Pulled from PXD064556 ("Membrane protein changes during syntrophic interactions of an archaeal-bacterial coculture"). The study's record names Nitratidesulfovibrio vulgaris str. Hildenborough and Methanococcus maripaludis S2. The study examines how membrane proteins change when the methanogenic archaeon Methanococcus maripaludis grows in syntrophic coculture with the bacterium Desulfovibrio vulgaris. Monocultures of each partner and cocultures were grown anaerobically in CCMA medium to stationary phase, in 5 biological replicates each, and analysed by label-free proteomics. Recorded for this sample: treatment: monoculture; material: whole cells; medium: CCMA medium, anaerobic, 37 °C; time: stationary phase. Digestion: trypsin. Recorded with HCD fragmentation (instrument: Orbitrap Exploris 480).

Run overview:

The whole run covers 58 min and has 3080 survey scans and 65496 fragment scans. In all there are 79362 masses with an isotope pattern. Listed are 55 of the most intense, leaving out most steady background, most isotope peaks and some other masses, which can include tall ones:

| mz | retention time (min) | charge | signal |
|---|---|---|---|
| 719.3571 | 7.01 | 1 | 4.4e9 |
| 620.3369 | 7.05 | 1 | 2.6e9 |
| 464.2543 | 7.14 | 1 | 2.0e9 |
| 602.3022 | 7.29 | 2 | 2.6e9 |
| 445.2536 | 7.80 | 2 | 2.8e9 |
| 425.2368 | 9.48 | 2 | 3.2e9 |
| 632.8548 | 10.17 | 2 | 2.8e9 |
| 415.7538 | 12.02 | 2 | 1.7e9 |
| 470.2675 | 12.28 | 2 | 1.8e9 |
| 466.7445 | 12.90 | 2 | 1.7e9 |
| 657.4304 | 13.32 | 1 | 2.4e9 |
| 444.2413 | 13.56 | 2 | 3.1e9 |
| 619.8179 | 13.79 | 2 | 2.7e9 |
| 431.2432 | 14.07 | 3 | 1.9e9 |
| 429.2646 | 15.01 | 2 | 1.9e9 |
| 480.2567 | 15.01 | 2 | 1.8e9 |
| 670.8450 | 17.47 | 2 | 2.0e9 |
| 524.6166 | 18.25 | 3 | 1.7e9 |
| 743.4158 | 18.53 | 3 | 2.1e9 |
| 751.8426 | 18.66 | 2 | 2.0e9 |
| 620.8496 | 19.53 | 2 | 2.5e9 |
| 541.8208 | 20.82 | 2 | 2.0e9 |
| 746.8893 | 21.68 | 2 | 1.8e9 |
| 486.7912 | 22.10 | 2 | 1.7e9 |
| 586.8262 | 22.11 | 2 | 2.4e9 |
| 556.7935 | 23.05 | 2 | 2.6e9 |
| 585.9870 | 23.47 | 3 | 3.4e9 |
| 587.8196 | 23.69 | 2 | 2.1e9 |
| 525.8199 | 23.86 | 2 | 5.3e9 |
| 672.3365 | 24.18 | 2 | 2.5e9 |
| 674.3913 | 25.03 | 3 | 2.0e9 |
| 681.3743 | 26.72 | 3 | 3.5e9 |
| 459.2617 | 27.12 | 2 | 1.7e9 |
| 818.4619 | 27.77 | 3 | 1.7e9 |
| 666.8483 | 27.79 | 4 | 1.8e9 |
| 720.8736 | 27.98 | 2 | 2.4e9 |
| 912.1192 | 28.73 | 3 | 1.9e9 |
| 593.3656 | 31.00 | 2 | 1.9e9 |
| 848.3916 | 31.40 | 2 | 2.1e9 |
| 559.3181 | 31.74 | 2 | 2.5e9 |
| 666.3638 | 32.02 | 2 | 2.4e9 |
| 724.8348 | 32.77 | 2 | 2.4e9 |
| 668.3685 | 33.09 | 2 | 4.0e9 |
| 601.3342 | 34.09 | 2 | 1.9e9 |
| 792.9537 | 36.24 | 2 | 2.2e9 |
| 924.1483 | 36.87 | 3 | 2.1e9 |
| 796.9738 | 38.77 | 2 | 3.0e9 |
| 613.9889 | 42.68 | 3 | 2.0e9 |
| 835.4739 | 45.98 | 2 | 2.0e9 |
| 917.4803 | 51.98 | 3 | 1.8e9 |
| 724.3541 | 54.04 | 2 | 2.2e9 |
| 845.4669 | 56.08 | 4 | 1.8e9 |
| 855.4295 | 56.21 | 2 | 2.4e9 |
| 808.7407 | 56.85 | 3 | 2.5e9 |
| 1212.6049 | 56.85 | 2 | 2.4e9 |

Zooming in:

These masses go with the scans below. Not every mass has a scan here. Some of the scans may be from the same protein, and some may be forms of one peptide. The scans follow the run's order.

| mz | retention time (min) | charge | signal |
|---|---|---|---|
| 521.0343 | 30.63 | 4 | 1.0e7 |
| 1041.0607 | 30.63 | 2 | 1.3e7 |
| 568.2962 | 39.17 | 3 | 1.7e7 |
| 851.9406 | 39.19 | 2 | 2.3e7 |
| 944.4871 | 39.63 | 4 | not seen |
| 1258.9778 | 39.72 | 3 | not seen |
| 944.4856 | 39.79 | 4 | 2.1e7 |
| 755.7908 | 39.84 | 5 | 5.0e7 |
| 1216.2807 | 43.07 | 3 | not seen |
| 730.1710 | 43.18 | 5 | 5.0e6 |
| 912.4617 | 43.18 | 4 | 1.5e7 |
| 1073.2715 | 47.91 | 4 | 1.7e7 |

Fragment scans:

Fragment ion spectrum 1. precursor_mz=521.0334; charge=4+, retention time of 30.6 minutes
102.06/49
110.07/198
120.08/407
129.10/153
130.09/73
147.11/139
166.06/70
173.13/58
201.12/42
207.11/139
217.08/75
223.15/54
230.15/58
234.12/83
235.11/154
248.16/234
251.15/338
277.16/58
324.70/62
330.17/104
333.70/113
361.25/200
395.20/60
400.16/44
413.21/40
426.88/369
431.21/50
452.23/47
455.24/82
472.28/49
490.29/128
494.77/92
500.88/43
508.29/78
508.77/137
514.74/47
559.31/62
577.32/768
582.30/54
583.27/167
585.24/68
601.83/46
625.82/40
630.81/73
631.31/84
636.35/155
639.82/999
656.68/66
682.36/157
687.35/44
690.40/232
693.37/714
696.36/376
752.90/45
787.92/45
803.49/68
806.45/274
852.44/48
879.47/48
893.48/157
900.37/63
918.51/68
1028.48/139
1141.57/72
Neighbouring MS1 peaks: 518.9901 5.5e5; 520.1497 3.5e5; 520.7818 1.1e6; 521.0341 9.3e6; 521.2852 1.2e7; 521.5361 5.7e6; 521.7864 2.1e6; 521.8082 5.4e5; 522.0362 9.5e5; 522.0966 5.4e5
Interpreted peaks: 147.11 y1 +K | 248.16 y2 +T | 361.25 y3 +L | 490.29 y4 +E | 577.32 y5 +S | 690.40 y6 +L | 803.49 y7 +I | 918.51 y8 +D | 601.83 y10(2+) +HF | 656.68 y17(3+) | 251.15 b2 +LH | 879.47 b8 | 508.77 b9(2+) +H | 582.30 b10(2+) +F | 639.82 b11(2+) +D | 426.88 b11(3+) | 696.36 b12(2+) +I | 752.90 b13(2+) +L | 129.10 y1-H2O | 130.09 y1-NH3 | 230.15 y2-H2O | 472.28 y4-H2O | 559.31 y5-H2O | 630.81 b11-H2O(2+) | 631.31 b11-NH3(2+) | 687.35 b12-H2O(2+) | 223.15 a2 | 173.13 internal SI-CO | 201.12 internal SI | 400.16 internal HFD | 431.21 internal SELT | 102.06 immonium E | 110.07 immonium H | 120.08 immonium F
Candidate: LHKDSINAHFDILSELTK (99%)
From: DUF2193 domain-containing protein (MMP0961, Q6LYM9)

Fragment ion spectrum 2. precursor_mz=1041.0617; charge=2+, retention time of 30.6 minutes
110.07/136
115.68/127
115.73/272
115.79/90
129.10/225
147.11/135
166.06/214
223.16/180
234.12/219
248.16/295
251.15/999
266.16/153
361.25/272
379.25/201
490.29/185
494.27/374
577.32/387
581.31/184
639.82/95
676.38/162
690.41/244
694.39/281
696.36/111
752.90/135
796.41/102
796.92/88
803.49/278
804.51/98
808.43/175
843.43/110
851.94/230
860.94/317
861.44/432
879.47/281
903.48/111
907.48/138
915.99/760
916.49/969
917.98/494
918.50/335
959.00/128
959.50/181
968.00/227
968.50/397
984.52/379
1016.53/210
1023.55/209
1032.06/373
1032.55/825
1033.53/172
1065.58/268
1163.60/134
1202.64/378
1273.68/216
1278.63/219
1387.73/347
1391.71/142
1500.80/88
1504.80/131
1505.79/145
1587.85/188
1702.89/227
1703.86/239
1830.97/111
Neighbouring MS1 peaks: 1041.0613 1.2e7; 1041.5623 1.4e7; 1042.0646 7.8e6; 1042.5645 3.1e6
Same neutral mass as scan 1, in a different charge state and at about the same time. Shared peaks include that scan's b13(2+), y1, y2, y3, y4, y5, y6 and y7.
Interpreted peaks: 147.11 y1 +K | 248.16 y2 +T | 361.25 y3 +L | 490.29 y4 +E | 577.32 y5 +S | 690.41 y6 +L | 803.49 y7 +I | 1065.58 y9 +FD | 1202.64 y10 +H | 1273.68 y11 +A | 1387.73 y12 +N | 1500.80 y13 +I | 1587.85 y14 +S | 1702.89 y15 +D | 851.94 y15(2+) | 1830.97 y16 +K | 915.99 y16(2+) | 984.52 y17(2+) +H | 251.15 b2 +LH | 379.25 b3 +K | 494.27 b4 +D | 581.31 b5 +S | 694.39 b6 +I | 808.43 b7 +N | 879.47 b8 +A | 1016.53 b9 +H | 1163.60 b10 +F | 1278.63 b11 +D | 639.82 b11(2+) | 1391.71 b12 +I | 696.36 b12(2+) | 1504.80 b13 +L | 752.90 b13(2+) | 796.41 b14(2+) +S | 860.94 b15(2+) +E | 968.00 b17(2+) +LT | 129.10 y1-H2O | 843.43 y15-NH3(2+) | 907.48 y16-NH3(2+) | 676.38 b6-H2O | 1703.86 b15-NH3 | 959.00 b17-H2O(2+) | 959.50 b17-NH3(2+) | 223.16 a2 | 1032.06 precursor-H2O(2+) | 1032.55 precursor-NH3(2+) | 266.16 internal HK | 110.07 immonium H | 861.44 b15(2+)+i | 916.49 y16(2+)+i | 968.50 b17(2+)+i | 1505.79 b13+i
Candidate: LHKDSINAHFDILSELTK (99%)
From: DUF2193 domain-containing protein (MMP0961, Q6LYM9)

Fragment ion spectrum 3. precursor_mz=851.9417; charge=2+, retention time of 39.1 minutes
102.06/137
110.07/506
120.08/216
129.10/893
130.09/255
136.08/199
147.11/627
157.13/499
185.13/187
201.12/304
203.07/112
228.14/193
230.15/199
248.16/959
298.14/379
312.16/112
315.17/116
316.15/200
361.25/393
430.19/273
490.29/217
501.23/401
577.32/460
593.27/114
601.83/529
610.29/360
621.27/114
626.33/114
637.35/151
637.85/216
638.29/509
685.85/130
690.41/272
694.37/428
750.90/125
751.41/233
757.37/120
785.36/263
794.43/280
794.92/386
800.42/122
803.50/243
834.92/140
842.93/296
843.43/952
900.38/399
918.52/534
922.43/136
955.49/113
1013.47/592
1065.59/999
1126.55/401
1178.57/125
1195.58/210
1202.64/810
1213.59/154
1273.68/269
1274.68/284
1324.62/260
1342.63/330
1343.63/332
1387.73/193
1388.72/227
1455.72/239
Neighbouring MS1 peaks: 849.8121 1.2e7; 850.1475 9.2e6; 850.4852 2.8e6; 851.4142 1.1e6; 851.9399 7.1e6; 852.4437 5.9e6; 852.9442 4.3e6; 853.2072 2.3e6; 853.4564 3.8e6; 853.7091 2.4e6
Against scan 1, the neutral mass is about 378.24 Da lighter. Shared peaks include scan 1's y1, y2, y3, y4, y5, y6, y8 and y10(2+). Moved by the same mass: that scan's b8 to 501.23 (b5 here).
Interpreted peaks: 147.11 y1 +K | 248.16 y2 +T | 361.25 y3 +L | 490.29 y4 +E | 577.32 y5 +S | 690.41 y6 +L | 918.52 y8 +DI | 1065.59 y9 +F | 1202.64 y10 +H | 601.83 y10(2+) | 1273.68 y11 +A | 637.35 y11(2+) | 1387.73 y12 +N | 694.37 y12(2+) | 750.90 y13(2+) +I | 794.43 y14(2+) +S | 203.07 b2 +DS | 316.15 b3 +I | 430.19 b4 +N | 501.23 b5 +A | 638.29 b6 +H | 785.36 b7 +F | 900.38 b8 +D | 1013.47 b9 +I | 1126.55 b10 +L | 1213.59 b11 +S | 1342.63 b12 +E | 1455.72 b13 +L | 129.10 y1-H2O | 130.09 y1-NH3 | 230.15 y2-H2O | 685.85 y12-NH3(2+) | 298.14 b3-H2O | 621.27 b6-NH3 | 1195.58 b11-H2O | 1324.62 b12-H2O | 610.29 a6 | 842.93 precursor-H2O(2+) | 843.43 precursor-NH3(2+) | 201.12 internal SI | 228.14 internal IN | 315.17 internal SIN | 102.06 immonium E | 110.07 immonium H | 120.08 immonium F | 637.85 y11(2+)+i | 794.92 y14(2+)+i | 1274.68 y11+i | 1343.63 b12+i
Candidate: DSINAHFDILSELTK (99%)
From: DUF2193 domain-containing protein (MMP0961, Q6LYM9)

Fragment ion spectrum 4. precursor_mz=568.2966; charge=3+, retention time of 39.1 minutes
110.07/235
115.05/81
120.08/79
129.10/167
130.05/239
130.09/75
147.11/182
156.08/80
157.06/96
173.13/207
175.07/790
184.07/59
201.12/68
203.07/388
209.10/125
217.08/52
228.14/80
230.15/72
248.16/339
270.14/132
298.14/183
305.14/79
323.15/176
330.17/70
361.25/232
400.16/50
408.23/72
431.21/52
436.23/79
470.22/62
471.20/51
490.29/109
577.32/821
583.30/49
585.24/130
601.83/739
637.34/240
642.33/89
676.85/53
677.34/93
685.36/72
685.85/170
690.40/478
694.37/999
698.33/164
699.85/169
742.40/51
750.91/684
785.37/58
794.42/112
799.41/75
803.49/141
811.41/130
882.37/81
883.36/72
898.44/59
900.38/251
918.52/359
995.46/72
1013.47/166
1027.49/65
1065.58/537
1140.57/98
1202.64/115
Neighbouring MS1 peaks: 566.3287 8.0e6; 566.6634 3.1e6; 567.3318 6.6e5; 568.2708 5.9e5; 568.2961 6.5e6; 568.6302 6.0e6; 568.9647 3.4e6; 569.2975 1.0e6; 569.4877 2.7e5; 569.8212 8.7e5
Same neutral mass as scan 3, at another charge and at about the same time. Recurring here: scan 3's y8, y9, y10, y10(2+), y11(2+), y12(2+), y13(2+) and y14(2+).
Interpreted peaks: 147.11 y1 +K | 248.16 y2 +T | 361.25 y3 +L | 490.29 y4 +E | 577.32 y5 +S | 690.40 y6 +L | 803.49 y7 +I | 918.52 y8 +D | 1065.58 y9 +F | 1202.64 y10 +H | 601.83 y10(2+) | 637.34 y11(2+) +A | 694.37 y12(2+) +N | 750.91 y13(2+) +I | 794.42 y14(2+) +S | 203.07 b2 +DS | 900.38 b8 | 1013.47 b9 +I | 129.10 y1-H2O | 130.09 y1-NH3 | 230.15 y2-H2O | 685.36 y12-H2O(2+) | 685.85 y12-NH3(2+) | 742.40 y13-NH3(2+) | 298.14 b3-H2O | 882.37 b8-H2O | 883.36 b8-NH3 | 995.46 b9-H2O | 175.07 a2 | 173.13 internal SI-CO | 201.12 internal SI | 209.10 internal AH | 217.08 internal SE | 228.14 internal IN | 323.15 internal NAH | 330.17 internal LSE | 400.16 internal HFD | 431.21 internal SELT | 436.23 internal INAH | 471.20 internal AHFD | 110.07 immonium H | 120.08 immonium F
Candidate: DSINAHFDILSELTK (99%)
From: DUF2193 domain-containing protein (MMP0961, Q6LYM9)

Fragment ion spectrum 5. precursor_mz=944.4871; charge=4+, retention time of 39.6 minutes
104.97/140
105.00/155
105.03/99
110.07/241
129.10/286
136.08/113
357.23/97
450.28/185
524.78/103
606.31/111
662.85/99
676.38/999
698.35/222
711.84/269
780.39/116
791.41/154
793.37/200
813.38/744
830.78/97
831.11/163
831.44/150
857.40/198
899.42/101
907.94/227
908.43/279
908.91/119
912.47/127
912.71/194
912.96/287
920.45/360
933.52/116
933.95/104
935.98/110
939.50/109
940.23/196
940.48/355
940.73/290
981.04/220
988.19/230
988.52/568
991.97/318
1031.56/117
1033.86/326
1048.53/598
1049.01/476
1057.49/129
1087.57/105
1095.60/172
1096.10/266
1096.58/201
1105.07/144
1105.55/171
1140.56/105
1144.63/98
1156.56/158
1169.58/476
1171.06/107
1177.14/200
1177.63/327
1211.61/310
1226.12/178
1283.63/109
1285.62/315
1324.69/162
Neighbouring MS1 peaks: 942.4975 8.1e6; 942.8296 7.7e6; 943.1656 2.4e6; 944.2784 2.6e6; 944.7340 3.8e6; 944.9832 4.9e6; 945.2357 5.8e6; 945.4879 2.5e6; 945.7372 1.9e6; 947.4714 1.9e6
Interpreted peaks: 450.28 y3 +FRK | 676.38 y5 +PE | 791.41 y6 +D | 920.45 y7 +E | 1048.53 y8 +K | 524.78 y8(2+) | 1211.61 y9 +Y | 606.31 y9(2+) | 1324.69 y10 +L | 662.85 y10(2+) | 981.04 y16(2+) | 1031.56 y17(2+) +T | 1095.60 y18(2+) +Q | 1177.14 y19(2+) +Y | 830.78 y20(3+) +H | 988.19 y24(3+) | 357.23 b3 +TVR | 698.35 b6 +PED | 813.38 b7 +D | 1057.49 b9 +PF | 1156.56 b10 +V | 1285.62 b11 +E | 711.84 b12(2+) +H | 793.37 b13(2+) +Y | 857.40 b14(2+) +Q | 991.97 b17(2+) +TPA | 1105.07 b19(2+) +IL | 1169.58 b20(2+) +E | 1226.12 b21(2+) +I | 1033.86 b26(3+) | 129.10 y1-H2O | 831.44 y13-H2O(2+) | 899.42 b15-NH3(2+) | 940.23 precursor-NH3(4+) | 110.07 immonium H | 136.08 immonium Y | 831.11 y20(3+)+i | 940.48 precursor-NH3(4+)+i | 940.73 precursor-NH3(4+)+2i | 988.52 y24(3+)+i | 1096.10 y18(2+)+i | 1177.63 y19(2+)+i
Candidate: TVRPEDDPFVEHYQTPAILEILYKEDPEFRK (99%)
From: DUF2193 domain-containing protein (MMP0961, Q6LYM9)

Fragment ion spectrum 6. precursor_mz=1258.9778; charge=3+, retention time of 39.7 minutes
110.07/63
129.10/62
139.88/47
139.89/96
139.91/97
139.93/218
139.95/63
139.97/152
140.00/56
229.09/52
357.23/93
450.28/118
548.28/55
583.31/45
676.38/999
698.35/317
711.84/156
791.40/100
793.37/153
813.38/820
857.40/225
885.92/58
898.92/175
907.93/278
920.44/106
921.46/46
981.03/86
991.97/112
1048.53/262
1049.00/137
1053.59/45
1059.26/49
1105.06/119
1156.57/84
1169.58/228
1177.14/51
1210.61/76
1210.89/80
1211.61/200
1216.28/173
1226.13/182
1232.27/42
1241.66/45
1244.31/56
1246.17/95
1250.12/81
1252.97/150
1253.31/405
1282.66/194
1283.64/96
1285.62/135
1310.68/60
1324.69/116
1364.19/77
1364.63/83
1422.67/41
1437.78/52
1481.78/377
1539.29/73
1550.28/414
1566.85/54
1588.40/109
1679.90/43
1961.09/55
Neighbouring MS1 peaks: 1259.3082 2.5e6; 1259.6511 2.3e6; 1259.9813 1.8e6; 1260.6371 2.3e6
Same neutral mass as scan 5, in a different charge state and at about the same time. Recurring here: scan 5's y3, y5, y6, y7, y9, y10, y16(2+) and y19(2+).
Interpreted peaks: 450.28 y3 +FRK | 676.38 y5 +PE | 791.40 y6 +D | 920.44 y7 +E | 1211.61 y9 +YK | 1324.69 y10 +L | 1437.78 y11 +I | 1679.90 y13 +LE | 1961.09 y16 +PAI | 981.03 y16(2+) | 1177.14 y19(2+) +YQT | 1481.78 y24(2+) | 1539.29 y25(2+) +D | 357.23 b3 +TVR | 583.31 b5 +PE | 698.35 b6 +D | 813.38 b7 +D | 1156.57 b10 +PFV | 1285.62 b11 +E | 1422.67 b12 +H | 711.84 b12(2+) | 793.37 b13(2+) +Y | 857.40 b14(2+) +Q | 907.93 b15(2+) +T | 991.97 b17(2+) +PA | 1105.06 b19(2+) +IL | 1169.58 b20(2+) +E | 1226.13 b21(2+) +I | 1282.66 b22(2+) +L | 1364.19 b23(2+) +Y | 1550.28 b26(2+) +KED | 129.10 y1-H2O | 898.92 b15-H2O(2+) | 1252.97 precursor-H2O(3+) | 1253.31 precursor-NH3(3+) | 110.07 immonium H
Candidate: TVRPEDDPFVEHYQTPAILEILYKEDPEFRK (99%)
From: DUF2193 domain-containing protein (MMP0961, Q6LYM9)

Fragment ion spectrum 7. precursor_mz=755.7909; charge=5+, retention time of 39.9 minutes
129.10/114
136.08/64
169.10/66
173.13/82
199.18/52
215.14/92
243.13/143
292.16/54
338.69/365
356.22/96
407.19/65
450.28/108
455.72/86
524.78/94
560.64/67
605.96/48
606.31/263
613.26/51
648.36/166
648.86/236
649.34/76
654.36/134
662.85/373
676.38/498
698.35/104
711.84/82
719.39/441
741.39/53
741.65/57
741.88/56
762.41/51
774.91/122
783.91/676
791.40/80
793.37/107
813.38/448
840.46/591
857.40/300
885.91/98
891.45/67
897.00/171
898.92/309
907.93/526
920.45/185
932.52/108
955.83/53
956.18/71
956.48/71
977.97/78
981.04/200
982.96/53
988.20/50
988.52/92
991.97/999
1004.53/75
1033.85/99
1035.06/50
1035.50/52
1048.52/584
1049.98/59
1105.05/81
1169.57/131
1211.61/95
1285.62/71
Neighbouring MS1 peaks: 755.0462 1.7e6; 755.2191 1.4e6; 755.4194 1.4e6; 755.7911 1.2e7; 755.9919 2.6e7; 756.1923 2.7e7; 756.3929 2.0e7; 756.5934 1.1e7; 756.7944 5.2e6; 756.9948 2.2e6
The same neutral mass as scan 5, in a different charge state and at about the same time. Shared peaks include that scan's y5, y6, y7, y8(2+), y9, y9(2+), y10(2+) and y16(2+).
Interpreted peaks: 450.28 y3 +FRK | 676.38 y5 +PE | 338.69 y5(2+) | 791.40 y6 +D | 920.45 y7 +E | 524.78 y8(2+) +K | 1211.61 y9 +Y | 606.31 y9(2+) | 662.85 y10(2+) +L | 719.39 y11(2+) +I | 783.91 y12(2+) +E | 840.46 y13(2+) +L | 560.64 y13(3+) | 897.00 y14(2+) +I | 932.52 y15(2+) +A | 981.04 y16(2+) +P | 654.36 y16(3+) | 955.83 y23(3+) | 292.16 b5(2+) | 698.35 b6 +D | 813.38 b7 +D | 407.19 b7(2+) | 455.72 b8(2+) +P | 711.84 b12(2+) | 793.37 b13(2+) +Y | 857.40 b14(2+) +Q | 907.93 b15(2+) +T | 991.97 b17(2+) +PA | 1048.52 b18(2+) +I | 1105.05 b19(2+) +L | 1169.57 b20(2+) +E | 1033.85 b26(3+) | 129.10 y1-H2O | 774.91 y12-H2O(2+) | 898.92 b15-H2O(2+) | 982.96 b17-H2O(2+) | 173.13 a2 | 169.10 internal PA | 215.14 internal LE-CO | 243.13 internal LE | 356.22 internal ILE | 136.08 immonium Y
Candidate: TVRPEDDPFVEHYQTPAILEILYKEDPEFRK (99%)
From: DUF2193 domain-containing protein (MMP0961, Q6LYM9)

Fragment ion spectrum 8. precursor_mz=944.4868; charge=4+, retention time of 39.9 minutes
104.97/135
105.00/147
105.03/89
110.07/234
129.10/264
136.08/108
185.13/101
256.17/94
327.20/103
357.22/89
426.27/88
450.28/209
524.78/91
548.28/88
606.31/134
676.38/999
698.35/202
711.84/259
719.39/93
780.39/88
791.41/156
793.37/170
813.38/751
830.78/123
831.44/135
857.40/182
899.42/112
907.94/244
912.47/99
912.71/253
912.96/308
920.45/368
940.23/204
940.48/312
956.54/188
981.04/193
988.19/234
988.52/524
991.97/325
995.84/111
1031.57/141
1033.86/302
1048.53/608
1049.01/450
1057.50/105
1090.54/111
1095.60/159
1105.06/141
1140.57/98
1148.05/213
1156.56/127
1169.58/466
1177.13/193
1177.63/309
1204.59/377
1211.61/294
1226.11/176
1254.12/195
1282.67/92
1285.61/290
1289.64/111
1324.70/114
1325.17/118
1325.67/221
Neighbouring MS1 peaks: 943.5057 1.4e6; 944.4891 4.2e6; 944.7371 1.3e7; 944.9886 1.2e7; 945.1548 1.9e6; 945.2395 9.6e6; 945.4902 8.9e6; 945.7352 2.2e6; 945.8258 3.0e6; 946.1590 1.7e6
Same neutral mass as scan 7, at another charge and at about the same time. The peaks in common include that scan's y5, y6, y7, y8(2+), y9, y9(2+), y11(2+) and y16(2+).
Interpreted peaks: 450.28 y3 +FRK | 676.38 y5 +PE | 791.41 y6 +D | 920.45 y7 +E | 524.78 y8(2+) +K | 1211.61 y9 +Y | 606.31 y9(2+) | 1324.70 y10 +L | 719.39 y11(2+) +I | 981.04 y16(2+) | 1031.57 y17(2+) +T | 1095.60 y18(2+) +Q | 1177.13 y19(2+) +Y | 830.78 y20(3+) +H | 988.19 y24(3+) | 357.22 b3 +TVR | 698.35 b6 +PED | 813.38 b7 +D | 1057.50 b9 +PF | 1156.56 b10 +V | 1285.61 b11 +E | 711.84 b12(2+) +H | 793.37 b13(2+) +Y | 857.40 b14(2+) +Q | 991.97 b17(2+) +TPA | 1105.06 b19(2+) +IL | 1169.58 b20(2+) +E | 1226.11 b21(2+) +I | 1282.67 b22(2+) +L | 1033.86 b26(3+) | 129.10 y1-H2O | 899.42 b15-NH3(2+) | 940.23 precursor-NH3(4+) | 185.13 internal AI | 110.07 immonium H | 136.08 immonium Y | 940.48 precursor-NH3(4+)+i | 988.52 y24(3+)+i | 1177.63 y19(2+)+i
Candidate: TVRPEDDPFVEHYQTPAILEILYKEDPEFRK (99%)
From: DUF2193 domain-containing protein (MMP0961, Q6LYM9)

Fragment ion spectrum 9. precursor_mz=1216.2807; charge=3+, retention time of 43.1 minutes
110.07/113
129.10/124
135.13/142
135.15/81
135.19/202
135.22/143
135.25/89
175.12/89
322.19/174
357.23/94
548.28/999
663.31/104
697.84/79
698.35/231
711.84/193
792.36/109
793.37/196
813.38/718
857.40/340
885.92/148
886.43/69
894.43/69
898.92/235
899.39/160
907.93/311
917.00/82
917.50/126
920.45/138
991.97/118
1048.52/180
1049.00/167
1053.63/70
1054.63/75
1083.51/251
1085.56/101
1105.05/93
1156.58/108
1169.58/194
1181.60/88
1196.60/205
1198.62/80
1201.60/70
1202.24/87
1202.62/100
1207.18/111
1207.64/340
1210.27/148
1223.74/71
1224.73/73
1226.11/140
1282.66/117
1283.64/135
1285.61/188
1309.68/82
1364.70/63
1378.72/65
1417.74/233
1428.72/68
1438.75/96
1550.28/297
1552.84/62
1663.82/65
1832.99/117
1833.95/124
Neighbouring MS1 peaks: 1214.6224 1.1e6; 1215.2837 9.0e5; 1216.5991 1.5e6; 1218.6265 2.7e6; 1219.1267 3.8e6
Compared with scan 6, this peptide measures about 128.09 Da lighter. Recurring here: that scan's b14(2+), b15(2+), b17(2+), b19(2+), b20(2+), b21(2+), b22(2+) and b26(2+). Shifted by that mass: scan 6's y3 to 322.19 (y2 here), y5 to 548.28 (y4 here), y6 to 663.31 (y5 here), y7 to 792.36 (y6 here), y9 to 1083.51 (y8 here).
Interpreted peaks: 175.12 y1 +R | 322.19 y2 +F | 548.28 y4 +PE | 663.31 y5 +D | 792.36 y6 +E | 920.45 y7 +K | 1083.51 y8 +Y | 1196.60 y9 +L | 1309.68 y10 +I | 1832.99 y15 | 917.00 y15(2+) | 1181.60 y19(2+) | 1417.74 y23(2+) | 357.23 b3 +TVR | 698.35 b6 +PED | 813.38 b7 +D | 1156.58 b10 +PFV | 1285.61 b11 +E | 711.84 b12(2+) +H | 793.37 b13(2+) +Y | 857.40 b14(2+) +Q | 907.93 b15(2+) +T | 991.97 b17(2+) +PA | 1048.52 b18(2+) +I | 1105.05 b19(2+) +L | 1169.58 b20(2+) +E | 1226.11 b21(2+) +I | 1282.66 b22(2+) +L | 1550.28 b26(2+) | 898.92 b15-H2O(2+) | 1210.27 precursor-H2O(3+) | 110.07 immonium H | 917.50 y15(2+)+i
Candidate: TVRPEDDPFVEHYQTPAILEILYKEDPEFR (99%)
From: DUF2193 domain-containing protein (MMP0961, Q6LYM9)

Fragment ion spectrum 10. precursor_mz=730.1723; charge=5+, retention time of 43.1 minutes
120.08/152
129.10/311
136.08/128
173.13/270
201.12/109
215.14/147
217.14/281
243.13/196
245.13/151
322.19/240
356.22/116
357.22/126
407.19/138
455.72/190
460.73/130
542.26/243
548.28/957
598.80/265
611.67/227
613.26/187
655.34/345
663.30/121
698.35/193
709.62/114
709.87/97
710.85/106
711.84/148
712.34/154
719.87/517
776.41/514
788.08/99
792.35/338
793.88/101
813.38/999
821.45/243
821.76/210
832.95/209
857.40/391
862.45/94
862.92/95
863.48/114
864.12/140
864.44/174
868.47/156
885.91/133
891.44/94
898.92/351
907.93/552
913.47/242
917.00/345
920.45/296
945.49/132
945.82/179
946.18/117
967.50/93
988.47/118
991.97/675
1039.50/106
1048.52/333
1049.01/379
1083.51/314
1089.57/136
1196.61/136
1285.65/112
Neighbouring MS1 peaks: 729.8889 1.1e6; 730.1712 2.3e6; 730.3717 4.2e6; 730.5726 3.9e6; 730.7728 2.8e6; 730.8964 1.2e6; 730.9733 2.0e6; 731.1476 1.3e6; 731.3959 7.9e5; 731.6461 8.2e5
Same neutral mass as scan 9, in a different charge state and at about the same time. Shared peaks include scan 9's y2, y4, y5, y6, y7, y8, y9 and y15(2+).
Interpreted peaks: 322.19 y2 +FR | 548.28 y4 +PE | 663.30 y5 +D | 792.35 y6 +E | 920.45 y7 +K | 460.73 y7(2+) | 1083.51 y8 +Y | 542.26 y8(2+) | 1196.61 y9 +L | 598.80 y9(2+) | 655.34 y10(2+) +I | 719.87 y11(2+) +E | 776.41 y12(2+) +L | 832.95 y13(2+) +I | 868.47 y14(2+) +A | 917.00 y15(2+) +P | 611.67 y15(3+) | 788.08 y19(3+) | 864.12 y21(3+) +VE | 945.49 y23(3+) +PF | 201.12 b2 +TV | 357.22 b3 +R | 698.35 b6 +PED | 813.38 b7 +D | 407.19 b7(2+) | 455.72 b8(2+) +P | 711.84 b12(2+) | 857.40 b14(2+) +YQ | 907.93 b15(2+) +T | 991.97 b17(2+) +PA | 1048.52 b18(2+) +I | 710.85 y11-H2O(2+) | 1039.50 b9-H2O | 898.92 b15-H2O(2+) | 173.13 a2 | 215.14 internal LE-CO | 243.13 internal LE | 245.13 internal PF | 356.22 internal ILE | 120.08 immonium F | 136.08 immonium Y | 712.34 b12(2+)+i
Candidate: TVRPEDDPFVEHYQTPAILEILYKEDPEFR (99%)
From: DUF2193 domain-containing protein (MMP0961, Q6LYM9)

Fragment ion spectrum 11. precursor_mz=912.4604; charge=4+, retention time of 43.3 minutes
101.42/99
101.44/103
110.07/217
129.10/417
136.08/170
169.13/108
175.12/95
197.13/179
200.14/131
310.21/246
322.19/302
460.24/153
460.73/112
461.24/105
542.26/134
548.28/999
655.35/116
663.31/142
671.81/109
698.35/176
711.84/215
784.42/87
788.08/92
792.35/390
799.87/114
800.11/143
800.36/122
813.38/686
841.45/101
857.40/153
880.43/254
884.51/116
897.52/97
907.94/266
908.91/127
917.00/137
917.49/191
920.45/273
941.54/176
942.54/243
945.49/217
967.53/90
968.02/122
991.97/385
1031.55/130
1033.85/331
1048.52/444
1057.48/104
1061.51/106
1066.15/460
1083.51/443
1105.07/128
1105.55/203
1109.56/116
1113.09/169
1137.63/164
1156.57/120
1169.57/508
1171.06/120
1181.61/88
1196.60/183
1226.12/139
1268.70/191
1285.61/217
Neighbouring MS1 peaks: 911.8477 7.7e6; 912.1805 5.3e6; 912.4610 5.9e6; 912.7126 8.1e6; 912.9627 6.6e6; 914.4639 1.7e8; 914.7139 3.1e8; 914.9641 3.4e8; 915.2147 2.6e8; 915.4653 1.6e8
The same neutral mass as scan 9, at another charge and at about the same time. Shared peaks include that scan's y4, y5, y6, y7, y8, y9, y15(2+) and y19(2+).
Interpreted peaks: 175.12 y1 +R | 322.19 y2 +F | 548.28 y4 +PE | 663.31 y5 +D | 792.35 y6 +E | 920.45 y7 +K | 460.73 y7(2+) | 1083.51 y8 +Y | 542.26 y8(2+) | 1196.60 y9 +L | 655.35 y10(2+) +I | 917.00 y15(2+) | 967.53 y16(2+) +T | 1031.55 y17(2+) +Q | 1113.09 y18(2+) +Y | 1181.61 y19(2+) +H | 788.08 y19(3+) | 945.49 y23(3+) | 698.35 b6 | 813.38 b7 +D | 1156.57 b10 +PFV | 1285.61 b11 +E | 711.84 b12(2+) +H | 857.40 b14(2+) +YQ | 991.97 b17(2+) +TPA | 1048.52 b18(2+) +I | 1169.57 b20(2+) +LE | 1226.12 b21(2+) +I | 1033.85 b26(3+) | 110.07 immonium H | 136.08 immonium Y | 917.49 y15(2+)+i
Candidate: TVRPEDDPFVEHYQTPAILEILYKEDPEFR (99%)
From: DUF2193 domain-containing protein (MMP0961, Q6LYM9)

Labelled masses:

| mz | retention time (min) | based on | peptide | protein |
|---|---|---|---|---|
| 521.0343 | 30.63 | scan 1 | LHKDSINAHFDILSELTK | DUF2193 domain-containing protein (Q6LYM9) |
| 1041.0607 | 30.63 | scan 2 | LHKDSINAHFDILSELTK | DUF2193 domain-containing protein (Q6LYM9) |
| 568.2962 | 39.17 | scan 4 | DSINAHFDILSELTK | DUF2193 domain-containing protein (Q6LYM9) |
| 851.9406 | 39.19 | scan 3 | DSINAHFDILSELTK | DUF2193 domain-containing protein (Q6LYM9) |
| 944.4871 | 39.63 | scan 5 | TVRPEDDPFVEHYQTPAILEILYKEDPEFRK | DUF2193 domain-containing protein (Q6LYM9) |
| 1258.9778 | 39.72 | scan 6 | TVRPEDDPFVEHYQTPAILEILYKEDPEFRK | DUF2193 domain-containing protein (Q6LYM9) |
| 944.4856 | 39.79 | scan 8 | TVRPEDDPFVEHYQTPAILEILYKEDPEFRK | DUF2193 domain-containing protein (Q6LYM9) |
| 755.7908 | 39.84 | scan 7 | TVRPEDDPFVEHYQTPAILEILYKEDPEFRK | DUF2193 domain-containing protein (Q6LYM9) |
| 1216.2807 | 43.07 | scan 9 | TVRPEDDPFVEHYQTPAILEILYKEDPEFR | DUF2193 domain-containing protein (Q6LYM9) |
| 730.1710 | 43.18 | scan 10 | TVRPEDDPFVEHYQTPAILEILYKEDPEFR | DUF2193 domain-containing protein (Q6LYM9) |
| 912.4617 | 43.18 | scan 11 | TVRPEDDPFVEHYQTPAILEILYKEDPEFR | DUF2193 domain-containing protein (Q6LYM9) |
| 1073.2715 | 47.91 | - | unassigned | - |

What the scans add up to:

- Scans 1, 2, 3, 4, 5, 6, 7, 8, 9, 10 and 11: 4 peptides of DUF2193 domain-containing protein (MMP0961, Q6LYM9). These scans cover residues 59-107 of its 499 residues.